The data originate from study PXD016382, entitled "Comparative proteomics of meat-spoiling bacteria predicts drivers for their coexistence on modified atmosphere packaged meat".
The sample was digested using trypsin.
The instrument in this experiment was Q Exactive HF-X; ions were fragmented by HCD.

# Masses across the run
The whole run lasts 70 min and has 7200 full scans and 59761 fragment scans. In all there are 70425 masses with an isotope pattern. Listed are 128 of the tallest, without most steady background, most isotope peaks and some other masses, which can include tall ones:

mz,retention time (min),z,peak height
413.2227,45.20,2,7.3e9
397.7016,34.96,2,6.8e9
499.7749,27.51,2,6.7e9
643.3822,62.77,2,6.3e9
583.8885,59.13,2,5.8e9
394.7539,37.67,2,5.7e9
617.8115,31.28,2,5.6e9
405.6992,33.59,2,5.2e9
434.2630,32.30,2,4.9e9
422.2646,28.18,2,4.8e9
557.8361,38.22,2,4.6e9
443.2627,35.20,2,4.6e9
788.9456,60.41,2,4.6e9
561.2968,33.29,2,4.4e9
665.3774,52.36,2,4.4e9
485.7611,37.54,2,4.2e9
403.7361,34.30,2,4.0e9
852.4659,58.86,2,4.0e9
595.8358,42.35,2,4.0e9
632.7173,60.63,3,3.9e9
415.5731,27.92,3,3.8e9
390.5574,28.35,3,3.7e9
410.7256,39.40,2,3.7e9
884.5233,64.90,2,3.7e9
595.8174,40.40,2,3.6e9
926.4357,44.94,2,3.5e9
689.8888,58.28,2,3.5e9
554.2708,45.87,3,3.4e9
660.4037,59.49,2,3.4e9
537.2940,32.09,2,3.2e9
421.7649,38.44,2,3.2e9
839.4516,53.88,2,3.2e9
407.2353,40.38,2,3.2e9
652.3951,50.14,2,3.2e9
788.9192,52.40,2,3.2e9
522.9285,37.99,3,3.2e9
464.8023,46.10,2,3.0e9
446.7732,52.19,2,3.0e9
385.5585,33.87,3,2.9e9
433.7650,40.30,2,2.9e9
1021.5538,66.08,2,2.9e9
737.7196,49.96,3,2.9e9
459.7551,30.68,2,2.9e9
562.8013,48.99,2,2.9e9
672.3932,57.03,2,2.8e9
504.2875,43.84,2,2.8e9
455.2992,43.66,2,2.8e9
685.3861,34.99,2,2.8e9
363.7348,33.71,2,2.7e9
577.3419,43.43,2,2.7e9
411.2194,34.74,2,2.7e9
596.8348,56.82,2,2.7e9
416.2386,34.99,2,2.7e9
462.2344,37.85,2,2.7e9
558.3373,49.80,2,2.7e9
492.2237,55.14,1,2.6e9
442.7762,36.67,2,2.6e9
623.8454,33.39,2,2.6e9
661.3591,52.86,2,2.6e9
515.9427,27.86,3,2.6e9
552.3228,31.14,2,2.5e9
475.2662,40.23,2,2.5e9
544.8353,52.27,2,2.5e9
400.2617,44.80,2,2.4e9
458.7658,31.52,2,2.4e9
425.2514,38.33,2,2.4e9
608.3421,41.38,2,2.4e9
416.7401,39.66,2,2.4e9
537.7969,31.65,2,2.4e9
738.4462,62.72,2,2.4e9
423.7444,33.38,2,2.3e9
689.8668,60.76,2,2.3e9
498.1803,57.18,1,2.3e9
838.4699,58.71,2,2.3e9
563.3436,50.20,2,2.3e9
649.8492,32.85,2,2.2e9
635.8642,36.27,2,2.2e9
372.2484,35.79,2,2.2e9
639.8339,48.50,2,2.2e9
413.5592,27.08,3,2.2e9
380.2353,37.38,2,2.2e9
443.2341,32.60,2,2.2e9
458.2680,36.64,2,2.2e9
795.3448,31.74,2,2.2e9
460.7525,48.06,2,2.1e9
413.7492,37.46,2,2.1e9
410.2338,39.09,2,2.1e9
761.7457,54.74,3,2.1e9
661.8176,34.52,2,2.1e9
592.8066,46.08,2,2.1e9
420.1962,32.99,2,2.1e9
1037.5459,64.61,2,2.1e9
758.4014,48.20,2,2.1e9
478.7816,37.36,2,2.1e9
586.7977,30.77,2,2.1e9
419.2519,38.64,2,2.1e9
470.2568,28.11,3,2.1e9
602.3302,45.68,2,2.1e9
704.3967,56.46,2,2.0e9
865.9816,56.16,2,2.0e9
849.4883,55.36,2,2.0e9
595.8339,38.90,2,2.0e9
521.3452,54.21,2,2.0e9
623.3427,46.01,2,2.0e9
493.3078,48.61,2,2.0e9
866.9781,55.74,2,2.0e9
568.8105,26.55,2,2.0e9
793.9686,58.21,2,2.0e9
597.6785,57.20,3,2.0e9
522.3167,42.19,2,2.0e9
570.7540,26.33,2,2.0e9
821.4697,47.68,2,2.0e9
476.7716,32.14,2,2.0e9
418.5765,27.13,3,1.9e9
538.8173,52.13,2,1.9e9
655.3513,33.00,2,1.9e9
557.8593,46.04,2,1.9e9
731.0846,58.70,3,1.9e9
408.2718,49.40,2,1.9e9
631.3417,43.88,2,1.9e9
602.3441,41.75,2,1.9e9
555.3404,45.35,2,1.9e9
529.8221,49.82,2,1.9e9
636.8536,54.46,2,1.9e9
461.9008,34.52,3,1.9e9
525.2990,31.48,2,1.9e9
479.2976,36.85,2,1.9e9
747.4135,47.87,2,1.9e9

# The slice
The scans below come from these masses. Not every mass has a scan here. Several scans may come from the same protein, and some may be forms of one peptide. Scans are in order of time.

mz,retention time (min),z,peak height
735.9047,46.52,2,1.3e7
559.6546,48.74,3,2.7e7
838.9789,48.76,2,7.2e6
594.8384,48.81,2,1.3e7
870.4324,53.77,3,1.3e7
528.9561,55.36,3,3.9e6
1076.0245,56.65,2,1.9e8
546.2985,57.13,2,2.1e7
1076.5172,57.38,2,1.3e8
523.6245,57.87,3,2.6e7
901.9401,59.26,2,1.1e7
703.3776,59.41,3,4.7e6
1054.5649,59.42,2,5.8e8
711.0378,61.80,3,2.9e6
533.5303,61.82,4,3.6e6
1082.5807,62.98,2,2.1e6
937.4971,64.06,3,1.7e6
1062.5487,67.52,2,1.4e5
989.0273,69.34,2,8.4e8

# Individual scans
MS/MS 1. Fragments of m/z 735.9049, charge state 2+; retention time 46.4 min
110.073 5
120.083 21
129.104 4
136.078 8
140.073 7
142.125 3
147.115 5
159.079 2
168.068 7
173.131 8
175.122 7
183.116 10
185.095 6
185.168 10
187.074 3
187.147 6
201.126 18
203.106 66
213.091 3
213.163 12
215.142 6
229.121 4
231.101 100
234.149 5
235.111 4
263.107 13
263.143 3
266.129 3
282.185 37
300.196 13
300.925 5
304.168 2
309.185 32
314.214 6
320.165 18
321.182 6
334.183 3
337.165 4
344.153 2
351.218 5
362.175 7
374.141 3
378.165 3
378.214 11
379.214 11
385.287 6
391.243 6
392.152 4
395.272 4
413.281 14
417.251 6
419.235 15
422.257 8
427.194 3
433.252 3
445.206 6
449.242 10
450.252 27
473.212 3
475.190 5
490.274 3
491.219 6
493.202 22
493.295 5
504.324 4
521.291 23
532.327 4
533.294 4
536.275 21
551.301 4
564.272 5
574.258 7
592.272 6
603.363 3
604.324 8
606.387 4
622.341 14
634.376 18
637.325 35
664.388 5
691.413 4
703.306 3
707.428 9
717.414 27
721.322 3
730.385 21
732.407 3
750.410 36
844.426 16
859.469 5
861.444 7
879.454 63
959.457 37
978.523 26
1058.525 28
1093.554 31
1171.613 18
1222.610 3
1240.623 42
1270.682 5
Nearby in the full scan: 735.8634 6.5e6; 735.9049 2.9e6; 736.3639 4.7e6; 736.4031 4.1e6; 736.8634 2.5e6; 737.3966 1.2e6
Sequence: VTVLVDNPTDIER
ID confidence: very strong
Lower-ranked matches: none found
Source protein: LysR family transcriptional regulator (BTBSAS_20167, A0A1D2KZ27)
Matched peaks:
m/z 173.13: a2
m/z 175.12: y1
m/z 183.12: b2-H2O
m/z 201.13: b2
m/z 282.19: b3-H2O
m/z 300.20: b3
m/z 304.17: y2
m/z 385.29: a4
m/z 395.27: b4-H2O
m/z 413.28: b4
m/z 417.25: y3
m/z 730.39: y6
m/z 844.43: y7
m/z 959.46: y8
m/z 1058.53: y9
m/z 1171.61: y10
m/z 1270.68: y11
Probable second peptide in the scan: TEFDVELTSAGSSK, charge 2, m/z 735.86; its peaks: y1 147.12, b2 231.10, y2 234.15, y3 321.18, y5 449.24, b4 493.20, y6 536.28, b5 592.27, y7 637.33, y8 750.41, y9 879.45, y10 978.52, y11 1093.55, y12 1240.62

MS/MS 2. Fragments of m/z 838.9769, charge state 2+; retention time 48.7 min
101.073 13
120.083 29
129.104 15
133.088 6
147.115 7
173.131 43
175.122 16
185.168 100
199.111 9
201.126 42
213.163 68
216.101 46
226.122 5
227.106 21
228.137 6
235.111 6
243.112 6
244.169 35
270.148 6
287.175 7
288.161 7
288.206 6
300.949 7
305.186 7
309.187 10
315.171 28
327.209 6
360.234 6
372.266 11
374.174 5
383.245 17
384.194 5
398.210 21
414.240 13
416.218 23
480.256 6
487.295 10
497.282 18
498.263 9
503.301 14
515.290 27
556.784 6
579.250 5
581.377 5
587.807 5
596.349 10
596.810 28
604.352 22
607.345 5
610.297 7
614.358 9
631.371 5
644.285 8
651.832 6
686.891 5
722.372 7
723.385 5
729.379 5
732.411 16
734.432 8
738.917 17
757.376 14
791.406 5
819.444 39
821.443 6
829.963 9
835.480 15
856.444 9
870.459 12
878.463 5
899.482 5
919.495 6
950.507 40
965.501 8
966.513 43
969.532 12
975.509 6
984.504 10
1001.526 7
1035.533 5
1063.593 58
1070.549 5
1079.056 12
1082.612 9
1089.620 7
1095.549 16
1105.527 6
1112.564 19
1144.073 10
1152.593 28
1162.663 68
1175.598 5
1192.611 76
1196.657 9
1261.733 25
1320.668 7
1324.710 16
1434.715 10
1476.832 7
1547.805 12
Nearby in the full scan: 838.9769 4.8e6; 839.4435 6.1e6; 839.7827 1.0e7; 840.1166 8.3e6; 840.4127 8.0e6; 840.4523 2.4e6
Sequence: SISQVVIDTTNFKPK
ID confidence: very strong
Lower-ranked matches: none found
Source protein: GTPase possibly involved in regulator sRNA degradation (yvcJ, A0A2X0QHX9)
Matched peaks:
m/z 101.07: immonium Q
m/z 120.08: immonium F
m/z 129.10: y1-H2O
m/z 147.12: y1
m/z 173.13: a2
m/z 201.13: b2
m/z 244.17: y2
m/z 270.15: b3-H2O
m/z 288.16: b3
m/z 315.17: internal SQV
m/z 327.21: internal QVV
m/z 372.27: y3
m/z 398.21: b4-H2O
m/z 414.24: internal SQVV
m/z 416.22: b4
m/z 487.30: a5
m/z 497.28: b5-H2O
m/z 498.26: b5-NH3
m/z 515.29: b5
m/z 596.35: b6-H2O
m/z 614.36: b6
m/z 631.37: y11^2
m/z 686.89: y12-NH3^2
m/z 734.43: y6
m/z 738.92: y13^2
m/z 835.48: y7
m/z 950.51: y8
m/z 1063.59: y9
m/z 1162.66: y10
m/z 1261.73: y11
m/z 1476.83: y13

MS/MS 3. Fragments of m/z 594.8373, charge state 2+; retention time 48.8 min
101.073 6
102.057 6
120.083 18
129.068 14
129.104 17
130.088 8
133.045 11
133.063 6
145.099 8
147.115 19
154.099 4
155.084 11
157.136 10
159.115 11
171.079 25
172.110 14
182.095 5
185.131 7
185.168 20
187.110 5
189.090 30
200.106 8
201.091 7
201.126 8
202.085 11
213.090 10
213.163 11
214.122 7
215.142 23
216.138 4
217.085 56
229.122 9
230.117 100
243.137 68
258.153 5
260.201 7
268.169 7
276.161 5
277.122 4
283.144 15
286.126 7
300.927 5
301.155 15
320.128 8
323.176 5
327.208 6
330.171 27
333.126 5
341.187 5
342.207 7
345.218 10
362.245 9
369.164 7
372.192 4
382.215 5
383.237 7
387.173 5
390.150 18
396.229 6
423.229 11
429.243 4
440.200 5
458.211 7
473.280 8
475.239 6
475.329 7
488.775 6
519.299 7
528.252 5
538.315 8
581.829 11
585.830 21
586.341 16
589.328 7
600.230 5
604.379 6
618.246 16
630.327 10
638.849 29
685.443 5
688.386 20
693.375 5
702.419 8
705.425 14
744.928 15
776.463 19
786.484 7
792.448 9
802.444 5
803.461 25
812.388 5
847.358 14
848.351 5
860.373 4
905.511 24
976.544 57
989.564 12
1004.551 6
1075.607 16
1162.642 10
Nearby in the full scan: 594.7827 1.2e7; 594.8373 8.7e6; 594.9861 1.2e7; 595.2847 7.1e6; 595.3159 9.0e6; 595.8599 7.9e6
Sequence: QASVTIDDVLK
ID confidence: strong
Lower-ranked matches: none found
Source protein: LysR family transcriptional regulator (BTBSAS_20167, A0A1D2KZ27)
Matched peaks:
m/z 101.07: a1
m/z 129.10: y1-H2O
m/z 130.09: y1-NH3
m/z 147.12: y1
m/z 172.11: a2
m/z 182.10: b2-H2O
m/z 200.11: b2
m/z 260.20: y2
m/z 585.83: precursor-H2O^2
m/z 589.33: y5
m/z 702.42: y6
m/z 803.46: y7
m/z 812.39: b8-H2O
m/z 989.56: y9

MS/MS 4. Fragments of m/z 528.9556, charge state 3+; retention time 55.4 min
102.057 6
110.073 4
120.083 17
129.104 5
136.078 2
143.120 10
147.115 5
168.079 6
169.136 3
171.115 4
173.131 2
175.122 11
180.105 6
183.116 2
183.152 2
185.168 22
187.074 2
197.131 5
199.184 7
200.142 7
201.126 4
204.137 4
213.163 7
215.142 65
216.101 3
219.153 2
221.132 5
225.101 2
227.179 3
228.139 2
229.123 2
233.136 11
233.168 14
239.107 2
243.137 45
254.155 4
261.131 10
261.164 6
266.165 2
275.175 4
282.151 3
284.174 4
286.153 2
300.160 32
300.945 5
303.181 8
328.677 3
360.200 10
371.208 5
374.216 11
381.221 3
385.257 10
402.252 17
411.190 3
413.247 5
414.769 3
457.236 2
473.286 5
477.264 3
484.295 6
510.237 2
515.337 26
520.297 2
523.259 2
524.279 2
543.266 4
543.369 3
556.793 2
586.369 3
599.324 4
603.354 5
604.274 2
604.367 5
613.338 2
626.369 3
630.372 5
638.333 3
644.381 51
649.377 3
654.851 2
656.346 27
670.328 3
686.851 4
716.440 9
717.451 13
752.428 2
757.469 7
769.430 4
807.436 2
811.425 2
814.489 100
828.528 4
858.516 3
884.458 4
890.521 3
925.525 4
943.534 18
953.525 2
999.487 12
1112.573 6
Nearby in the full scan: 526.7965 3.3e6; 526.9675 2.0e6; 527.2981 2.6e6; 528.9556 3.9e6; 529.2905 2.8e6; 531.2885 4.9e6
Sequence: VLM[Oxidation]LIDDIGDLSHK
ID confidence: very strong
Lower-ranked matches: none found
Source protein: LysR family transcriptional regulator (BTBSAS_20167, A0A1D2KZ27)
Matched peaks:
m/z 110.07: immonium H
m/z 129.10: y1-H2O
m/z 147.12: y1
m/z 185.17: a2
m/z 213.16: b2
m/z 266.17: y2-H2O
m/z 284.17: y2
m/z 328.68: y6^2
m/z 360.20: b3
m/z 371.21: y3
m/z 374.22: internal LM[Oxidation]L
m/z 457.24: internal LIDD
m/z 473.29: b4
m/z 484.30: y4
m/z 556.79: y10^2
m/z 586.37: b5
m/z 599.32: y5
m/z 613.34: y11^2
m/z 638.33: y6-H2O
m/z 654.85: y12-CH4SO^2
m/z 656.35: y6
m/z 686.85: y12^2
m/z 752.43: b7-CH4SO
m/z 769.43: y7
m/z 884.46: y8
m/z 999.49: y9
m/z 1112.57: y10

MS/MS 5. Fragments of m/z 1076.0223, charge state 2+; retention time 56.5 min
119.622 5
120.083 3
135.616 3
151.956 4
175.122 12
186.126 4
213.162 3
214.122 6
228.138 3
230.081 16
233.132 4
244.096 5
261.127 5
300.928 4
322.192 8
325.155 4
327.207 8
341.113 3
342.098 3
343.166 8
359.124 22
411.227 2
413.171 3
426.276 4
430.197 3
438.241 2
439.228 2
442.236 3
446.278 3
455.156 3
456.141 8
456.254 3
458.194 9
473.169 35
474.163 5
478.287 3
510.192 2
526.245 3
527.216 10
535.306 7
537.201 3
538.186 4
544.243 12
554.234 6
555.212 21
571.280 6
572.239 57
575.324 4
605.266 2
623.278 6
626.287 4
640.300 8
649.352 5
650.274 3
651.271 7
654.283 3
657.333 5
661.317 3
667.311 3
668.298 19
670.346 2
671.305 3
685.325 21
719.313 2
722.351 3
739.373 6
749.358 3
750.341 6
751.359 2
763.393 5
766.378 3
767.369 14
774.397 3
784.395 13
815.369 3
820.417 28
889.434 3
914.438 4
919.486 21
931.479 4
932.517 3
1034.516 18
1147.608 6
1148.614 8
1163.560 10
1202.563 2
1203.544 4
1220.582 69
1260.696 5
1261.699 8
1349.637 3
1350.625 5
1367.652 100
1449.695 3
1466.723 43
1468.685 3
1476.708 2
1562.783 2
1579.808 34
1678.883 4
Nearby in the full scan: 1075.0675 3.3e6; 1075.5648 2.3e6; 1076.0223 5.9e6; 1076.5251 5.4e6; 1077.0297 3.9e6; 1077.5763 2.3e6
Sequence: NDENVLVFGEDVGNNGGVFR
ID confidence: very strong
Lower-ranked matches: none found
Source protein: Alpha-ketoacid dehydrogenase subunit beta (pdhB, A0A1D2LSI4)
Matched peaks:
m/z 120.08: immonium F
m/z 175.12: y1
m/z 186.13: internal NV-CO
m/z 213.16: internal VL
m/z 214.12: internal NV
m/z 230.08: b2
m/z 244.10: internal EN
m/z 322.19: y2
m/z 325.16: internal ENV-H2O
m/z 327.21: internal NVL
m/z 341.11: b3-H2O
m/z 342.10: b3-NH3
m/z 343.17: internal ENV
m/z 359.12: b3
m/z 426.28: internal NVLV
m/z 455.16: b4-H2O
m/z 456.14: b4-NH3
m/z 456.25: internal ENVL
m/z 458.19: internal DENV
m/z 473.17: b4
m/z 478.29: y4
m/z 535.31: y5
m/z 544.24: a5
m/z 554.23: b5-H2O
m/z 555.21: b5-NH3
m/z 572.24: b5
m/z 649.35: y6
m/z 657.33: a6
m/z 667.31: b6-H2O
m/z 668.30: b6-NH3
m/z 685.33: b6
m/z 763.39: y7
m/z 766.38: b7-H2O
m/z 767.37: b7-NH3
m/z 784.40: b7
m/z 820.42: y8
m/z 914.44: b8-NH3
m/z 919.49: y9
m/z 1034.52: y10
m/z 1163.56: y11
m/z 1202.56: y12-H2O
m/z 1203.54: y12-NH3
m/z 1220.58: y12
m/z 1349.64: y13-H2O
m/z 1350.63: y13-NH3
m/z 1367.65: y13
m/z 1449.70: y14-NH3
m/z 1466.72: y14
m/z 1562.78: y15-NH3
m/z 1579.81: y15
m/z 1678.88: y16

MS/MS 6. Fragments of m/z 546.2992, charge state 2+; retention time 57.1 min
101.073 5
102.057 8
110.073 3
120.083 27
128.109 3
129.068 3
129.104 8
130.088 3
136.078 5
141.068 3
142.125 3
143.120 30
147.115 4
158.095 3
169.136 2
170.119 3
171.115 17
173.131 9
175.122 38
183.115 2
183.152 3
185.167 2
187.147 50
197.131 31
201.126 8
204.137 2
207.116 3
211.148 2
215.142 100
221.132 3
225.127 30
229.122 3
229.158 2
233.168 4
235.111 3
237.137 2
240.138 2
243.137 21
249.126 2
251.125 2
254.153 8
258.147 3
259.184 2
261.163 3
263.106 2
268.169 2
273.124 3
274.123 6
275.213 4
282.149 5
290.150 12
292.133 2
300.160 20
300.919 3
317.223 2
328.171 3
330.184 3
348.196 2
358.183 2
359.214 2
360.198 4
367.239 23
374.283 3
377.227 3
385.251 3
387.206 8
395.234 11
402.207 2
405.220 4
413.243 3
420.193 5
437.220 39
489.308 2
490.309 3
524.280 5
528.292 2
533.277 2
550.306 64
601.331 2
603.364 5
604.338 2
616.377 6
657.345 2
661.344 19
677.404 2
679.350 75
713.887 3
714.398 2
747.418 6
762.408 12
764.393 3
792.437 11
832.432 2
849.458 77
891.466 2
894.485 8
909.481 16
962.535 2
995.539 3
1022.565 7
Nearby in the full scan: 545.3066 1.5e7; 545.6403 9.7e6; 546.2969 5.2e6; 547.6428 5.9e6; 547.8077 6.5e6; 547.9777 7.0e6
Sequence: ELGLELFDR
ID confidence: very strong
Lower-ranked matches: none found
Source protein: LysR family transcriptional regulator (BTBSAS_20167, A0A1D2KZ27)
Matched peaks:
m/z 102.06: a1
m/z 120.08: immonium F
m/z 143.12: internal LG-CO
m/z 158.10: y1-NH3
m/z 171.12: internal LG
m/z 175.12: y1
m/z 215.14: a2
m/z 225.13: b2-H2O
m/z 233.17: internal LF-CO
m/z 235.11: internal FD-CO
m/z 243.14: b2
m/z 261.16: internal LF
m/z 263.11: internal FD
m/z 273.12: y2-NH3
m/z 282.15: b3-H2O
m/z 290.15: y2
m/z 300.16: b3
m/z 385.25: a4
m/z 395.23: b4-H2O
m/z 413.24: b4
m/z 420.19: y3-NH3
m/z 437.22: y3
m/z 524.28: b5-H2O
m/z 533.28: y4-NH3
m/z 550.31: y4
m/z 661.34: y5-H2O
m/z 679.35: y5
m/z 792.44: y6
m/z 832.43: y7-NH3
m/z 849.46: y7
m/z 962.54: y8

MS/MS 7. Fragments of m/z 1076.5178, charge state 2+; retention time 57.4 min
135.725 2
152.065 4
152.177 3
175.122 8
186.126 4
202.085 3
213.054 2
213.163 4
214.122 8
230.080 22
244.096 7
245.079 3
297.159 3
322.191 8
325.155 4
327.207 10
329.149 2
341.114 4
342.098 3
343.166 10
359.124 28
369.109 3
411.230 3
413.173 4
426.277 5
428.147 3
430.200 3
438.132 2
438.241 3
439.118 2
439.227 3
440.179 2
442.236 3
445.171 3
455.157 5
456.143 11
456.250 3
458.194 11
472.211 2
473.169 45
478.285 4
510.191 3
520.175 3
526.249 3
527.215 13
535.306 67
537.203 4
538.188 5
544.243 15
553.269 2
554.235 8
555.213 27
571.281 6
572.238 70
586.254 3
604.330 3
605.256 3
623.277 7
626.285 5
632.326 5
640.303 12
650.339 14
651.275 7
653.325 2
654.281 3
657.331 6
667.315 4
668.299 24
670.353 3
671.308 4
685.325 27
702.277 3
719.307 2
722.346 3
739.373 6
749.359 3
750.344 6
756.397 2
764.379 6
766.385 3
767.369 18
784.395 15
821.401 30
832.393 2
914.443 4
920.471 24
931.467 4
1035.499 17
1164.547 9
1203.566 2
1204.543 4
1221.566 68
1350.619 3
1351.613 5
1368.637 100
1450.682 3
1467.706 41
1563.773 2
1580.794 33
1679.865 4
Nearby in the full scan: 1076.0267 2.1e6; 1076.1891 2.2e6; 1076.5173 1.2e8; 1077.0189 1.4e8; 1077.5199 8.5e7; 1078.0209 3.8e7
Relative to scan 5, this peptide measures about 0.99 Da heavier. Recurring here: scan 5's b4, b5, b6, b7, y1, y2, y4 and y5. Moved by the same mass: scan 5's y6 to 650.34, y7 to 764.38, y8 to 821.40, y9 to 920.47, y10 to 1035.50.
Sequence: NDENVLVFGEDVGNN[Deamidated]GGVFR
ID confidence: very strong
Lower-ranked matches: none found
Source protein: Alpha-ketoacid dehydrogenase subunit beta (pdhB, A0A1D2LSI4)
Matched peaks:
m/z 175.12: y1
m/z 186.13: internal NV-CO
m/z 202.09: a2
m/z 213.05: b2-NH3
m/z 213.16: internal VL
m/z 214.12: internal NV
m/z 230.08: b2
m/z 244.10: internal EN
m/z 245.08: internal DE
m/z 322.19: y2
m/z 325.16: internal ENV-H2O
m/z 327.21: internal NVL
m/z 329.15: internal N[Deamidated]GGV
m/z 341.11: b3-H2O
m/z 342.10: b3-NH3
m/z 343.17: internal ENV
m/z 359.12: b3
m/z 426.28: internal NVLV
m/z 445.17: a4
m/z 455.16: b4-H2O
m/z 456.14: b4-NH3
m/z 456.25: internal ENVL
m/z 458.19: internal DENV
m/z 473.17: b4
m/z 478.29: y4
m/z 535.31: y5
m/z 544.24: a5
m/z 555.21: b5-NH3
m/z 572.24: b5
m/z 650.34: y6
m/z 657.33: a6
m/z 667.32: b6-H2O
m/z 668.30: b6-NH3
m/z 685.33: b6
m/z 756.40: a7
m/z 764.38: y7
m/z 766.39: b7-H2O
m/z 767.37: b7-NH3
m/z 784.40: b7
m/z 821.40: y8
m/z 914.44: b8-NH3
m/z 920.47: y9
m/z 931.47: b8
m/z 1035.50: y10
m/z 1164.55: y11
m/z 1203.57: y12-H2O
m/z 1204.54: y12-NH3
m/z 1221.57: y12
m/z 1350.62: y13-H2O
m/z 1351.61: y13-NH3
m/z 1368.64: y13
m/z 1450.68: y14-NH3
m/z 1467.71: y14
m/z 1563.77: y15-NH3
m/z 1580.79: y15
m/z 1679.87: y16

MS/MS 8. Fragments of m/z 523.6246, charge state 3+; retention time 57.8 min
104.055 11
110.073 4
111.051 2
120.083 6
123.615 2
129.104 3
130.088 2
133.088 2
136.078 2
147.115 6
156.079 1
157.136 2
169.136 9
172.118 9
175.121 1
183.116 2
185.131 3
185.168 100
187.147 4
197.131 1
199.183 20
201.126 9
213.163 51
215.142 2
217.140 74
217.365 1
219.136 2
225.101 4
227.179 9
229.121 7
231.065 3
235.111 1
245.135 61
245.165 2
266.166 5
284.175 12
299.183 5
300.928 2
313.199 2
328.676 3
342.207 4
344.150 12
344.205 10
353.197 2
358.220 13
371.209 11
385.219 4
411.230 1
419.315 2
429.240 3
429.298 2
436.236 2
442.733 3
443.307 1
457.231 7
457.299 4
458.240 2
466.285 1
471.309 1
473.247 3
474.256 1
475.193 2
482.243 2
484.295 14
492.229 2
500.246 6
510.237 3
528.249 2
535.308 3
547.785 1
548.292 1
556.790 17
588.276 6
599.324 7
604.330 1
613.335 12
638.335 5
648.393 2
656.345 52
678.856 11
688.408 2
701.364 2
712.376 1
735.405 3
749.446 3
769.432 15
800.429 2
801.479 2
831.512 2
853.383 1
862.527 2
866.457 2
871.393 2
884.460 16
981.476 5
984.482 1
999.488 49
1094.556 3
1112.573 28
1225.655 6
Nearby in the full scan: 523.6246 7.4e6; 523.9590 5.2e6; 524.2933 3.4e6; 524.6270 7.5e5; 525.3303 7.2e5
Compared with scan 4, the neutral mass is about 15.99 Da lighter. Shared peaks include that scan's y6, y6^2, y7, y8, y9, y10, y10^2 and y11^2. Shifted by that mass, divided by the ion's charge: scan 4's b3 to 344.21, y12^2 to 678.86.
Sequence: VLMLIDDIGDLSHK
ID confidence: very strong
Lower-ranked matches: none found
Source protein: LysR family transcriptional regulator (BTBSAS_20167, A0A1D2KZ27)
Matched peaks:
m/z 104.06: immonium M
m/z 110.07: immonium H
m/z 129.10: y1-H2O
m/z 130.09: y1-NH3
m/z 147.12: y1
m/z 183.12: internal LS-H2O
m/z 185.17: a2
m/z 199.18: internal LI-CO
m/z 201.13: internal LS
m/z 213.16: b2
m/z 217.14: internal LM-CO
m/z 225.10: internal SH
m/z 227.18: internal LI
m/z 229.12: internal ID
m/z 231.07: internal DD
m/z 245.14: internal LM
m/z 266.17: y2-H2O
m/z 284.18: y2
m/z 328.68: y6^2
m/z 342.21: internal LID
m/z 344.15: internal IDD
m/z 344.21: b3
m/z 353.20: y3-H2O
m/z 358.22: internal LML
m/z 371.21: y3
m/z 385.22: y7^2
m/z 442.73: y8^2
m/z 466.29: y4-H2O
m/z 471.31: internal LMLI
m/z 473.25: internal MLID
m/z 484.30: y4
m/z 500.25: y9^2
m/z 547.79: y10-H2O^2
m/z 556.79: y10^2
m/z 599.32: y5
m/z 604.33: y11-H2O^2
m/z 613.34: y11^2
m/z 638.34: y6-H2O
m/z 656.35: y6
m/z 678.86: y12^2
m/z 769.43: y7
m/z 800.43: b7
m/z 884.46: y8
m/z 981.48: y9-H2O
m/z 999.49: y9
m/z 1094.56: y10-H2O
m/z 1112.57: y10
m/z 1225.66: y11

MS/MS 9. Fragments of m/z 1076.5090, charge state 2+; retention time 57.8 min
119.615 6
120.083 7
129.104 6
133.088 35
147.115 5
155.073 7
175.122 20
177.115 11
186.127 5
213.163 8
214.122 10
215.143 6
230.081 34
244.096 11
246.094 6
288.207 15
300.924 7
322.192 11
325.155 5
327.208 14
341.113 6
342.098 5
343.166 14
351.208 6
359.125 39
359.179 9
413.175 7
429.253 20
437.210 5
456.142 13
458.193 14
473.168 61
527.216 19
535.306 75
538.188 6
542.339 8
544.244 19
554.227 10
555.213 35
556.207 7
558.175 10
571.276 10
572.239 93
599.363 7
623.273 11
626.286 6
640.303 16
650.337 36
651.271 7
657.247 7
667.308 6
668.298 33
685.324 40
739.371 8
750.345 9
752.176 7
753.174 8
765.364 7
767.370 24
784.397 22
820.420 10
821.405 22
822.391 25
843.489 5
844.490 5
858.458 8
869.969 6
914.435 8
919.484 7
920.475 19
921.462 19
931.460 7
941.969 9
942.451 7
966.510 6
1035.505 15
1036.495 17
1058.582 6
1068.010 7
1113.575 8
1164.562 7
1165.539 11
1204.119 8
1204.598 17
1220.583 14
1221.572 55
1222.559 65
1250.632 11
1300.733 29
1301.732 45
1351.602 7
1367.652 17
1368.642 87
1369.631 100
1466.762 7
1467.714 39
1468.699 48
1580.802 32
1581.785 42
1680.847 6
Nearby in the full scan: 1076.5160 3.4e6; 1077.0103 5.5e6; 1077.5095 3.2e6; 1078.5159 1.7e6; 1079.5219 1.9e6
Same precursor as scan 7 and at about the same time. The peaks in common include that scan's y8, y9, y10, y11, y12, y13, y14 and y15.
Sequence: NDENVLVFGEDVGNN[Deamidated]GGVFR
ID confidence: strong
Lower-ranked matches: none found
Source protein: Alpha-ketoacid dehydrogenase subunit beta (pdhB, A0A1D2LSI4)
Matched peaks:
m/z 120.08: immonium F
m/z 175.12: y1
m/z 186.13: internal NV-CO
m/z 213.16: internal VL
m/z 214.12: internal NV
m/z 230.08: b2
m/z 244.10: internal EN
m/z 322.19: y2
m/z 325.16: internal ENV-H2O
m/z 327.21: internal NVL
m/z 341.11: b3-H2O
m/z 342.10: b3-NH3
m/z 343.17: internal ENV
m/z 359.13: b3
m/z 456.14: b4-NH3
m/z 458.19: internal DENV
m/z 473.17: b4
m/z 535.31: y5
m/z 544.24: a5
m/z 554.23: b5-H2O
m/z 555.21: b5-NH3
m/z 572.24: b5
m/z 650.34: y6
m/z 667.31: b6-H2O
m/z 668.30: b6-NH3
m/z 685.32: b6
m/z 767.37: b7-NH3
m/z 784.40: b7
m/z 821.41: y8
m/z 914.44: b8-NH3
m/z 920.48: y9
m/z 931.46: b8
m/z 1035.51: y10
m/z 1068.01: precursor-NH3^2
m/z 1164.56: y11
m/z 1221.57: y12
m/z 1351.60: y13-NH3
m/z 1368.64: y13
m/z 1467.71: y14
m/z 1580.80: y15

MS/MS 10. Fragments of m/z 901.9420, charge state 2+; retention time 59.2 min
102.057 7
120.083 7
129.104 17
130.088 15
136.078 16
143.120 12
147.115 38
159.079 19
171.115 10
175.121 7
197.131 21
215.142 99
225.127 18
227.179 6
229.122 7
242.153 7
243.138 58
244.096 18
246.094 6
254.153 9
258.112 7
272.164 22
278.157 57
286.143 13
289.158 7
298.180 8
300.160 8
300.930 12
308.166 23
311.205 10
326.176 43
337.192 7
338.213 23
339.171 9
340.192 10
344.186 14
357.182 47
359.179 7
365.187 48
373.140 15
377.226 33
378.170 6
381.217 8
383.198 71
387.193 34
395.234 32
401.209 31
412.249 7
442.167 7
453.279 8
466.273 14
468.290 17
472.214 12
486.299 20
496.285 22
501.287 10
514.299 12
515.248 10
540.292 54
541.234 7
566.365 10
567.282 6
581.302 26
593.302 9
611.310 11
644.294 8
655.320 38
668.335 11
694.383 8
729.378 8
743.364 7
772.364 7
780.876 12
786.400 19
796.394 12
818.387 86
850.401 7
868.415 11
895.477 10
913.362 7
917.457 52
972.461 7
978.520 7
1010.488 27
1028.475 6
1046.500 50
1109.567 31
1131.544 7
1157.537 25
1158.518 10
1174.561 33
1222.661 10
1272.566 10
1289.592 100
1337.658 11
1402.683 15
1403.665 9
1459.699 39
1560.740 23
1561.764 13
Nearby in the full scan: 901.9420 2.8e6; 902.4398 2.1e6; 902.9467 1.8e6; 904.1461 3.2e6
Sequence: ELTGLDQEVYDYVMK
ID confidence: very strong
Lower-ranked matches: none found
Source protein: GTPase possibly involved in regulator sRNA degradation (yvcJ, A0A2X0QHX9)
Matched peaks:
m/z 102.06: a1
m/z 129.10: y1-H2O
m/z 130.09: y1-NH3
m/z 136.08: immonium Y
m/z 143.12: internal GL-CO
m/z 147.12: y1
m/z 159.08: internal TG
m/z 171.12: internal GL
m/z 215.14: a2
m/z 225.13: b2-H2O
m/z 229.12: internal LD
m/z 243.14: b2
m/z 244.10: internal DQ
m/z 254.15: internal LTG-H2O
m/z 258.11: internal QE
m/z 272.16: internal LTG
m/z 278.16: y2
m/z 286.14: internal GLD
m/z 326.18: b3-H2O
m/z 344.19: b3
m/z 357.18: internal LDQ
m/z 373.14: internal DQE
m/z 377.23: y3
m/z 378.17: internal VYD
m/z 383.20: b4-H2O
m/z 387.19: internal TGLD
m/z 401.21: b4
m/z 442.17: internal YDY
m/z 486.30: a5
m/z 496.29: b5-H2O
m/z 514.30: b5
m/z 540.29: y4
m/z 541.23: internal VYDY
m/z 611.31: b6-H2O
m/z 655.32: y5
m/z 772.36: y13-NH3^2
m/z 780.88: y13^2
m/z 818.39: y6
m/z 868.42: b8-H2O
m/z 917.46: y7
m/z 1046.50: y8
m/z 1131.54: b10-NH3
m/z 1157.54: y9-NH3
m/z 1174.56: y9
m/z 1272.57: y10-NH3
m/z 1289.59: y10
m/z 1402.68: y11
m/z 1459.70: y12
m/z 1560.74: y13

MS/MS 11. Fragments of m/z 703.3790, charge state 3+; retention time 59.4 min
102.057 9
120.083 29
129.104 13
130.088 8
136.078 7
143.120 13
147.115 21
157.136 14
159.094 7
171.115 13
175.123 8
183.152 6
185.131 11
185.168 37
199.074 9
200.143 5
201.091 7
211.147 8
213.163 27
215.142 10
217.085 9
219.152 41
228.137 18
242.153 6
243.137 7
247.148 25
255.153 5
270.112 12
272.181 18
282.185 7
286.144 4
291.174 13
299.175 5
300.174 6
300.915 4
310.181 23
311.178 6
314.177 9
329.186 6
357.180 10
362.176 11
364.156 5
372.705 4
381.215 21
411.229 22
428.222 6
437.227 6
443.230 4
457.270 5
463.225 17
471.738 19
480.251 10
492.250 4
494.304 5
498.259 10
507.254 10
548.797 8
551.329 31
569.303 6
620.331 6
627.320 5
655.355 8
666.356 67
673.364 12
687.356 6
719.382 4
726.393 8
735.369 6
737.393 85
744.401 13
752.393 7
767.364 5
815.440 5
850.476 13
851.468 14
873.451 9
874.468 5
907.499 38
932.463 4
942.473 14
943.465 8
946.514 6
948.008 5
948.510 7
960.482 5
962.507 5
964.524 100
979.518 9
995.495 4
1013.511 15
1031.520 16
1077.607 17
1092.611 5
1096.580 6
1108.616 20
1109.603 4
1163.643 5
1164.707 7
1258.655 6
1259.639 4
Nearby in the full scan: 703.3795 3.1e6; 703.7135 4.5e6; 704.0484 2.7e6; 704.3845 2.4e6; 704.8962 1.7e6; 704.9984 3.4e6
Sequence: VFDTPLAESAIGGLAN[Deamidated]GLAYK
ID confidence: very strong
Lower-ranked matches: none found
Source protein: Alpha-ketoacid dehydrogenase subunit beta (pdhB, A0A1D2LSI4)
Matched peaks:
m/z 102.06: immonium E
m/z 120.08: immonium F
m/z 129.10: y1-H2O
m/z 130.09: y1-NH3
m/z 136.08: immonium Y
m/z 143.12: internal IG-CO
m/z 147.12: y1
m/z 157.14: internal LA-CO
m/z 171.12: internal IG
m/z 183.15: internal PL-CO
m/z 185.13: internal LA
m/z 199.07: internal DT-H2O
m/z 201.09: internal AE
m/z 211.15: internal PL
m/z 217.09: internal DT
m/z 219.15: a2
m/z 228.14: internal IGG
m/z 242.15: internal AIG
m/z 247.15: b2
m/z 282.19: internal PLA
m/z 286.14: internal N[Deamidated]GL
m/z 299.18: internal AIGG
m/z 310.18: y2
m/z 314.18: internal LAE
m/z 329.19: internal SAIG
m/z 357.18: internal GLAN[Deamidated]
m/z 362.18: b3
m/z 364.16: internal FDT
m/z 381.22: y3
m/z 411.23: internal PLAE
m/z 463.23: b4
m/z 494.30: y4
m/z 551.33: y5
m/z 569.30: internal PLAESA
m/z 655.36: b6-H2O
m/z 666.36: y6
m/z 673.36: b6
m/z 726.39: b7-H2O
m/z 737.39: y7
m/z 744.40: b7
m/z 850.48: y8
m/z 873.45: b8
m/z 907.50: y9
m/z 942.47: b9-H2O
m/z 960.48: b9
m/z 964.52: y10
m/z 1013.51: b10-H2O
m/z 1031.52: b10
m/z 1077.61: y11
m/z 1258.66: b13

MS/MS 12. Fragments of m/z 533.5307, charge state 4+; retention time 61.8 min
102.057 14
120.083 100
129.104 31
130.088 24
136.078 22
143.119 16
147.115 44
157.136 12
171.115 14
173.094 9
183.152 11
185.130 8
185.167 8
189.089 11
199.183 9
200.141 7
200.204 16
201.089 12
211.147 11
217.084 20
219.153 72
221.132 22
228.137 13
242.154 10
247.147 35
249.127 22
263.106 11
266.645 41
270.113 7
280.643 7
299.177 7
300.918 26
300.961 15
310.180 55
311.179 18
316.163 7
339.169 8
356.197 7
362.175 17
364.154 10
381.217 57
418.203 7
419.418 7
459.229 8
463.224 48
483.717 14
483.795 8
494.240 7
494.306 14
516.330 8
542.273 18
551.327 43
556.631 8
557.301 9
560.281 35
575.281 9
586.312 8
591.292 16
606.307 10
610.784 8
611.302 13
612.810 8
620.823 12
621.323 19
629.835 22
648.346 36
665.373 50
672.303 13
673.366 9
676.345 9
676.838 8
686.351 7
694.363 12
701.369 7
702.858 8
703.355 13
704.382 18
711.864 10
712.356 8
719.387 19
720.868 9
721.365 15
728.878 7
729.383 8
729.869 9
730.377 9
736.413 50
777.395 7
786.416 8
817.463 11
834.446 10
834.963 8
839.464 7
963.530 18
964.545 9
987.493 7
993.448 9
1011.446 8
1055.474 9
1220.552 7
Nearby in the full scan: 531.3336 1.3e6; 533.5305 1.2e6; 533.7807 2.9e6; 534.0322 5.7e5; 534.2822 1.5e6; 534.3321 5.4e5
Against scan 11, this peptide measures about 22.98 Da heavier. The peaks in common include scan 11's b3, b4, b6, y1, y2, y3, y4 and y5.
Sequence: VFDTPLAESAIGGLANGLAYK + an aluminium ion in place of three protons (+23.958 Da) (site open)
ID confidence: strong
Lower-ranked matches: none found
Source protein: Alpha-ketoacid dehydrogenase subunit beta (pdhB, A0A1D2LSI4)
Matched peaks:
m/z 120.08: immonium F
m/z 129.10: y1-H2O
m/z 130.09: y1-NH3
m/z 136.08: immonium Y
m/z 143.12: internal IG-CO
m/z 147.12: y1
m/z 157.14: internal LA-CO
m/z 171.12: internal IG
m/z 183.15: internal PL-CO
m/z 185.13: internal LA
m/z 189.09: internal DT-CO
m/z 211.15: internal PL
m/z 217.08: internal DT
m/z 219.15: a2
m/z 228.14: internal IGG
m/z 242.15: internal AIG
m/z 247.15: b2
m/z 263.11: internal FD
m/z 299.18: internal LAN
m/z 310.18: y2
m/z 356.20: internal GLAN
m/z 362.18: b3
m/z 364.15: internal FDT
m/z 381.22: y3
m/z 463.22: b4
m/z 494.31: y4
m/z 542.27: b5-H2O
m/z 551.33: y5
m/z 560.28: b5
m/z 648.35: y6-NH3
m/z 665.37: y6
m/z 673.37: b6
m/z 694.36: y14^2
m/z 719.39: y7-NH3
m/z 720.87: y15-H2O^2
m/z 721.37: y15-NH3^2
m/z 729.87: y15^2
m/z 730.38: y15^2 isotope
m/z 736.41: y7
m/z 786.42: y16^2
m/z 963.53: y10
m/z 1055.47: b10

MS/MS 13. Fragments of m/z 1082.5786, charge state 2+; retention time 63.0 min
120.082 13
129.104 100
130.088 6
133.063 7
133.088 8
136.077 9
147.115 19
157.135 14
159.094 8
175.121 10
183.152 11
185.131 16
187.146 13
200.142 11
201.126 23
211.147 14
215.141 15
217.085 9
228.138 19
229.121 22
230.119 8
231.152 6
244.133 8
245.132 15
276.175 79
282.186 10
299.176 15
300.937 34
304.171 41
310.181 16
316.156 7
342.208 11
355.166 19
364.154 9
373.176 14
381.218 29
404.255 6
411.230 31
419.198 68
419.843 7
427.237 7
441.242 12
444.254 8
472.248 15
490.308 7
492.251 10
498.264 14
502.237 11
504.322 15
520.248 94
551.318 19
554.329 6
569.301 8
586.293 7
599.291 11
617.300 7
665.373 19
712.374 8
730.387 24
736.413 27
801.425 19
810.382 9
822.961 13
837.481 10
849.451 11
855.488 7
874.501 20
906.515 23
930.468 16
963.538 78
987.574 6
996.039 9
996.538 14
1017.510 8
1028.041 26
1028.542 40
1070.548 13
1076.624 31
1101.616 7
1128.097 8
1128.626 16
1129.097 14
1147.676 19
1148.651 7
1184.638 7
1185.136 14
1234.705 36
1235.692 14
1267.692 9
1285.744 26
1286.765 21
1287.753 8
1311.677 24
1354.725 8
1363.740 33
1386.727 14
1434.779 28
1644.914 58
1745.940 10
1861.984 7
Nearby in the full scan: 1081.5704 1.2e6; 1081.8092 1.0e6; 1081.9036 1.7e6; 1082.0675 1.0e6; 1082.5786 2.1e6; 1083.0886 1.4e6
Against scan 12, this peptide measures about 33.05 Da heavier. Shared peaks include scan 12's y1, y2, y3, y6, y7 and y10.
Sequence: [Carbamidomethyl]-VFDTPLAESAIGGLANGLAYK
ID confidence: moderate
Lower-ranked matches: none found
Source protein: Alpha-ketoacid dehydrogenase subunit beta (pdhB, A0A1D2LSI4), if the peptide is right
Matched peaks:
m/z 120.08: immonium F
m/z 129.10: a1
m/z 130.09: y1-NH3
m/z 136.08: immonium Y
m/z 147.12: y1
m/z 157.14: internal LA-CO
m/z 183.15: internal PL-CO
m/z 185.13: internal LA
m/z 211.15: internal PL
m/z 217.09: internal DT
m/z 228.14: internal IGG
m/z 276.18: a2
m/z 282.19: internal PLA
m/z 299.18: internal LAN
m/z 304.17: b2
m/z 310.18: y2
m/z 364.15: internal FDT
m/z 381.22: y3
m/z 411.23: internal PLAE
m/z 419.20: b3
m/z 492.25: a4
m/z 498.26: internal PLAES
m/z 502.24: b4-H2O
m/z 520.25: b4
m/z 569.30: internal PLAESA
m/z 599.29: b5-H2O
m/z 617.30: b5
m/z 665.37: y6
m/z 712.37: b6-H2O
m/z 730.39: b6
m/z 736.41: y7
m/z 801.43: b7
m/z 822.96: y17^2
m/z 906.52: y9
m/z 930.47: b8
m/z 963.54: y10
m/z 1017.51: b9
m/z 1076.62: y11
m/z 1234.71: y13
m/z 1363.74: y14
m/z 1434.78: y15
m/z 1644.91: y17

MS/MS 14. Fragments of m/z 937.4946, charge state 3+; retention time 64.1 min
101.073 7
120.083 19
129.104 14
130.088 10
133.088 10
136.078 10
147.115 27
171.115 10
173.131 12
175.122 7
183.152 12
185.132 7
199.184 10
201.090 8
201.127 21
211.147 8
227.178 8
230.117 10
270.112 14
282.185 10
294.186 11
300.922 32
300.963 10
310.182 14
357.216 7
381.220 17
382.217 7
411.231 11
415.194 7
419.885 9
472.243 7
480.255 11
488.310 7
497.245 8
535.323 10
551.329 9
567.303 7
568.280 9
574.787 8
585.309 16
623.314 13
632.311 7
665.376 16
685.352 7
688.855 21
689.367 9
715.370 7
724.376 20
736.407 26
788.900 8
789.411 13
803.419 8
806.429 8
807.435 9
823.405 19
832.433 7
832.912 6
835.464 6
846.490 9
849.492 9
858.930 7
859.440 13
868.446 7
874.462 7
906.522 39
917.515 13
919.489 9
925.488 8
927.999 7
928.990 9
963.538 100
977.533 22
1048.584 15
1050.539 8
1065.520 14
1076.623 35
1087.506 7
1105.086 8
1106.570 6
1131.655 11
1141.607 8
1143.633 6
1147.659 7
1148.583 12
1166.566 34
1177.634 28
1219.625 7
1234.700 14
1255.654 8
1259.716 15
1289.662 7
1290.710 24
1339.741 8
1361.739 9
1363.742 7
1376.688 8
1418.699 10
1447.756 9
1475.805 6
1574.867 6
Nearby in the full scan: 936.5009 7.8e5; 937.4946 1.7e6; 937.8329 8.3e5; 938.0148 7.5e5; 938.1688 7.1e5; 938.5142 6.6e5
Compared with scan 12, the neutral mass is about 679.37 Da heavier. Recurring here: that scan's y1, y2, y3, y5, y6, y7 and y10.
Sequence: EFGVDRVFDTPLAESAIGGLANGLAYK
ID confidence: very strong
Lower-ranked matches: none found
Source protein: Alpha-ketoacid dehydrogenase subunit beta (pdhB, A0A1D2LSI4)
Matched peaks:
m/z 120.08: immonium F
m/z 129.10: y1-H2O
m/z 130.09: y1-NH3
m/z 136.08: immonium Y
m/z 147.12: y1
m/z 183.15: internal PL-CO
m/z 185.13: internal LA
m/z 201.09: internal AE
m/z 211.15: internal PL
m/z 282.19: internal PLA
m/z 310.18: y2
m/z 381.22: y3
m/z 411.23: internal PLAE
m/z 551.33: y5
m/z 574.79: b10-H2O^2
m/z 623.31: b11-H2O^2
m/z 632.31: b11^2
m/z 665.38: y6
m/z 688.86: b12^2
m/z 715.37: b13-H2O^2
m/z 724.38: b13^2
m/z 736.41: y7
m/z 788.90: b14^2
m/z 803.42: b7
m/z 823.41: b15-H2O^2
m/z 849.49: y8
m/z 858.93: b16-H2O^2
m/z 906.52: y9
m/z 963.54: y10
m/z 1065.52: b9
m/z 1076.62: y11
m/z 1147.66: y12
m/z 1166.57: b10
m/z 1234.70: y13
m/z 1363.74: y14
m/z 1376.69: b12
m/z 1447.76: b13
Probable second peptide in the scan: VATQNAIEAGLGDIIDFK, charge 2, m/z 938.01; its peaks: b2 171.12, y2 294.19, b6 585.31, y7 807.44, y10 1048.58, y11 1177.63, y12 1290.71, y14 1475.81

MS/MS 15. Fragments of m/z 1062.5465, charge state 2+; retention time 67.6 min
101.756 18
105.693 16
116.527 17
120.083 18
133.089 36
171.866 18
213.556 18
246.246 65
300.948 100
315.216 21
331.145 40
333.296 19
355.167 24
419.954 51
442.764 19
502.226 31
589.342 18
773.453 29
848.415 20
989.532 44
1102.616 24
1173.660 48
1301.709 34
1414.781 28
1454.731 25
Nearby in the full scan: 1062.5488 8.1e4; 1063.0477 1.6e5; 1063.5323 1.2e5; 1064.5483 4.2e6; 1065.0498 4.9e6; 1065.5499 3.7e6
Sequence: MAQMTM[Oxidation]IQAITDALATELR
ID confidence: moderate
Lower-ranked matches: MAQM[Oxidation]TMIQAITDALATELR (very weak)
Source protein: Alpha-ketoacid dehydrogenase subunit beta (pdhB, A0A1D2LSI4)
Matched peaks (top candidate):
m/z 331.15: b3
m/z 589.34: y5
m/z 773.45: y7
m/z 989.53: y9
m/z 1102.62: y10
m/z 1173.66: y11
m/z 1301.71: y12
m/z 1414.78: y13

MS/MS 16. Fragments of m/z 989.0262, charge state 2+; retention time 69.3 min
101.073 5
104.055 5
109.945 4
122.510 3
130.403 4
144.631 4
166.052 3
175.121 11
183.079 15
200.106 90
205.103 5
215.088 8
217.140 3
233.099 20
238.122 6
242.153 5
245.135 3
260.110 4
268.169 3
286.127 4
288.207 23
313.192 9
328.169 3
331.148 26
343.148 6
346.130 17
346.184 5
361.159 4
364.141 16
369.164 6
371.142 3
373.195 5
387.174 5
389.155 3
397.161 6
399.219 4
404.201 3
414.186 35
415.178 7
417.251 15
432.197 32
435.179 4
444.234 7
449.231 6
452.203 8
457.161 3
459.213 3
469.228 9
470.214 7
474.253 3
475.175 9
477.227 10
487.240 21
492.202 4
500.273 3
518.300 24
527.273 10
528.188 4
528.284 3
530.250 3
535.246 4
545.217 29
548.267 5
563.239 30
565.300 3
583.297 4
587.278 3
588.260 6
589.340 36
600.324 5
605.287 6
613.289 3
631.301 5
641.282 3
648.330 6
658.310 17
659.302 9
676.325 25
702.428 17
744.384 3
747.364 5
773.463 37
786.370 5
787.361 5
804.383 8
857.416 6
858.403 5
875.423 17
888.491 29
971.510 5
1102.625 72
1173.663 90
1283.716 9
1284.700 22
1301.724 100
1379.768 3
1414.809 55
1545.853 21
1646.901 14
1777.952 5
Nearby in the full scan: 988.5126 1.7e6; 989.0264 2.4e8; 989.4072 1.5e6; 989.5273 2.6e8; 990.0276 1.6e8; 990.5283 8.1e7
Sequence: AQMTMIQAITDALATELR
ID confidence: very strong
Lower-ranked matches: none found
Source protein: Alpha-ketoacid dehydrogenase subunit beta (pdhB, A0A1D2LSI4)
Matched peaks:
m/z 101.07: immonium Q
m/z 104.06: immonium M
m/z 175.12: y1
m/z 183.08: b2-NH3
m/z 200.11: b2
m/z 205.10: internal MT-CO
m/z 215.09: internal MT-H2O
m/z 217.14: internal MI-CO
m/z 233.10: internal MT
m/z 242.15: internal IQ
m/z 245.14: internal MI
m/z 260.11: internal QM
m/z 288.21: y2
m/z 313.19: internal IQA
m/z 331.15: b3
m/z 343.15: internal QMT-H2O
m/z 346.13: internal MTM-H2O
m/z 346.18: internal TMI
m/z 361.16: internal QMT
m/z 364.14: internal MTM
m/z 373.20: internal MIQ
m/z 404.20: a4
m/z 414.19: b4-H2O
m/z 417.25: y3
m/z 432.20: b4
m/z 444.23: internal MIQA
m/z 477.23: internal MTMI
m/z 492.20: internal QMTM
m/z 518.30: y4
m/z 535.25: a5
m/z 563.24: b5
m/z 589.34: y5
m/z 648.33: a6
m/z 658.31: b6-H2O
m/z 659.30: b6-NH3
m/z 676.33: b6
m/z 702.43: y6
m/z 773.46: y7
m/z 786.37: b7-H2O
m/z 787.36: b7-NH3
m/z 804.38: b7
m/z 857.42: b8-H2O
m/z 858.40: b8-NH3
m/z 875.42: b8
m/z 888.49: y8
m/z 1102.63: y10
m/z 1173.66: y11
m/z 1283.72: y12-H2O
m/z 1284.70: y12-NH3
m/z 1301.72: y12
m/z 1414.81: y13
m/z 1545.85: y14
m/z 1646.90: y15
m/z 1777.95: y16

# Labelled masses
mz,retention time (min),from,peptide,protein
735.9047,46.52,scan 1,VTVLVDNPTDIER,LysR family transcriptional regulator (A0A1D2KZ27)
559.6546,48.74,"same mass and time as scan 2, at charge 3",SISQVVIDTTNFKPK,yvcJ
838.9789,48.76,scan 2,SISQVVIDTTNFKPK,yvcJ
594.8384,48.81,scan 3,QASVTIDDVLK,LysR family transcriptional regulator (A0A1D2KZ27)
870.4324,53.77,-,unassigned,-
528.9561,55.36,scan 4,VLM[Oxidation]LIDDIGDLSHK,LysR family transcriptional regulator (A0A1D2KZ27)
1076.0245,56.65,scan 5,NDENVLVFGEDVGNNGGVFR,pdhB
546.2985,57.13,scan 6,ELGLELFDR,LysR family transcriptional regulator (A0A1D2KZ27)
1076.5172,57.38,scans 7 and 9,NDENVLVFGEDVGNN[Deamidated]GGVFR,pdhB
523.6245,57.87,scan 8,VLMLIDDIGDLSHK,LysR family transcriptional regulator (A0A1D2KZ27)
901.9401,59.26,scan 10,ELTGLDQEVYDYVMK,yvcJ
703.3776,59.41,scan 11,VFDTPLAESAIGGLAN[Deamidated]GLAYK,pdhB
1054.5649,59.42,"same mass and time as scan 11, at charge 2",VFDTPLAESAIGGLAN[Deamidated]GLAYK,pdhB
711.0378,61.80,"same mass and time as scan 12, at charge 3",VFDTPLAESAIGGLANGLAYK with an aluminium ion in place of three protons (+23.958 Da); the site is not settled,pdhB
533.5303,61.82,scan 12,"VFDTPLAESAIGGLANGLAYK, carrying an aluminium ion in place of three protons (+23.958 Da) at an undetermined site",pdhB
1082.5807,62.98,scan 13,[Carbamidomethyl]-VFDTPLAESAIGGLANGLAYK (uncertain),"pdhB, if the peptide is right"
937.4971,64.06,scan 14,EFGVDRVFDTPLAESAIGGLANGLAYK,pdhB
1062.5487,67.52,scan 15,MAQMTM[Oxidation]IQAITDALATELR (site uncertain),pdhB
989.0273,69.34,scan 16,AQMTMIQAITDALATELR,pdhB

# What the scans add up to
- Scans 1, 3, 4, 6 and 8: 4 peptides of LysR family transcriptional regulator (BTBSAS_20167, A0A1D2KZ27). These scans cover residues 42-50, 71-84, 120-132 and 176-186 of its 292 residues.
- Scans 2 and 10: 2 peptides of GTPase possibly involved in regulator sRNA degradation (yvcJ, A0A2X0QHX9). These scans cover residues 135-149 and 204-218 of its 291 residues.
- Scans 5, 7, 9, 11, 12, 14, 15 and 16: 5 peptides of Alpha-ketoacid dehydrogenase subunit beta (pdhB, A0A1D2LSI4). These scans cover residues 1-39 and 47-73 of its 325 residues. Scan 13 may belong here too.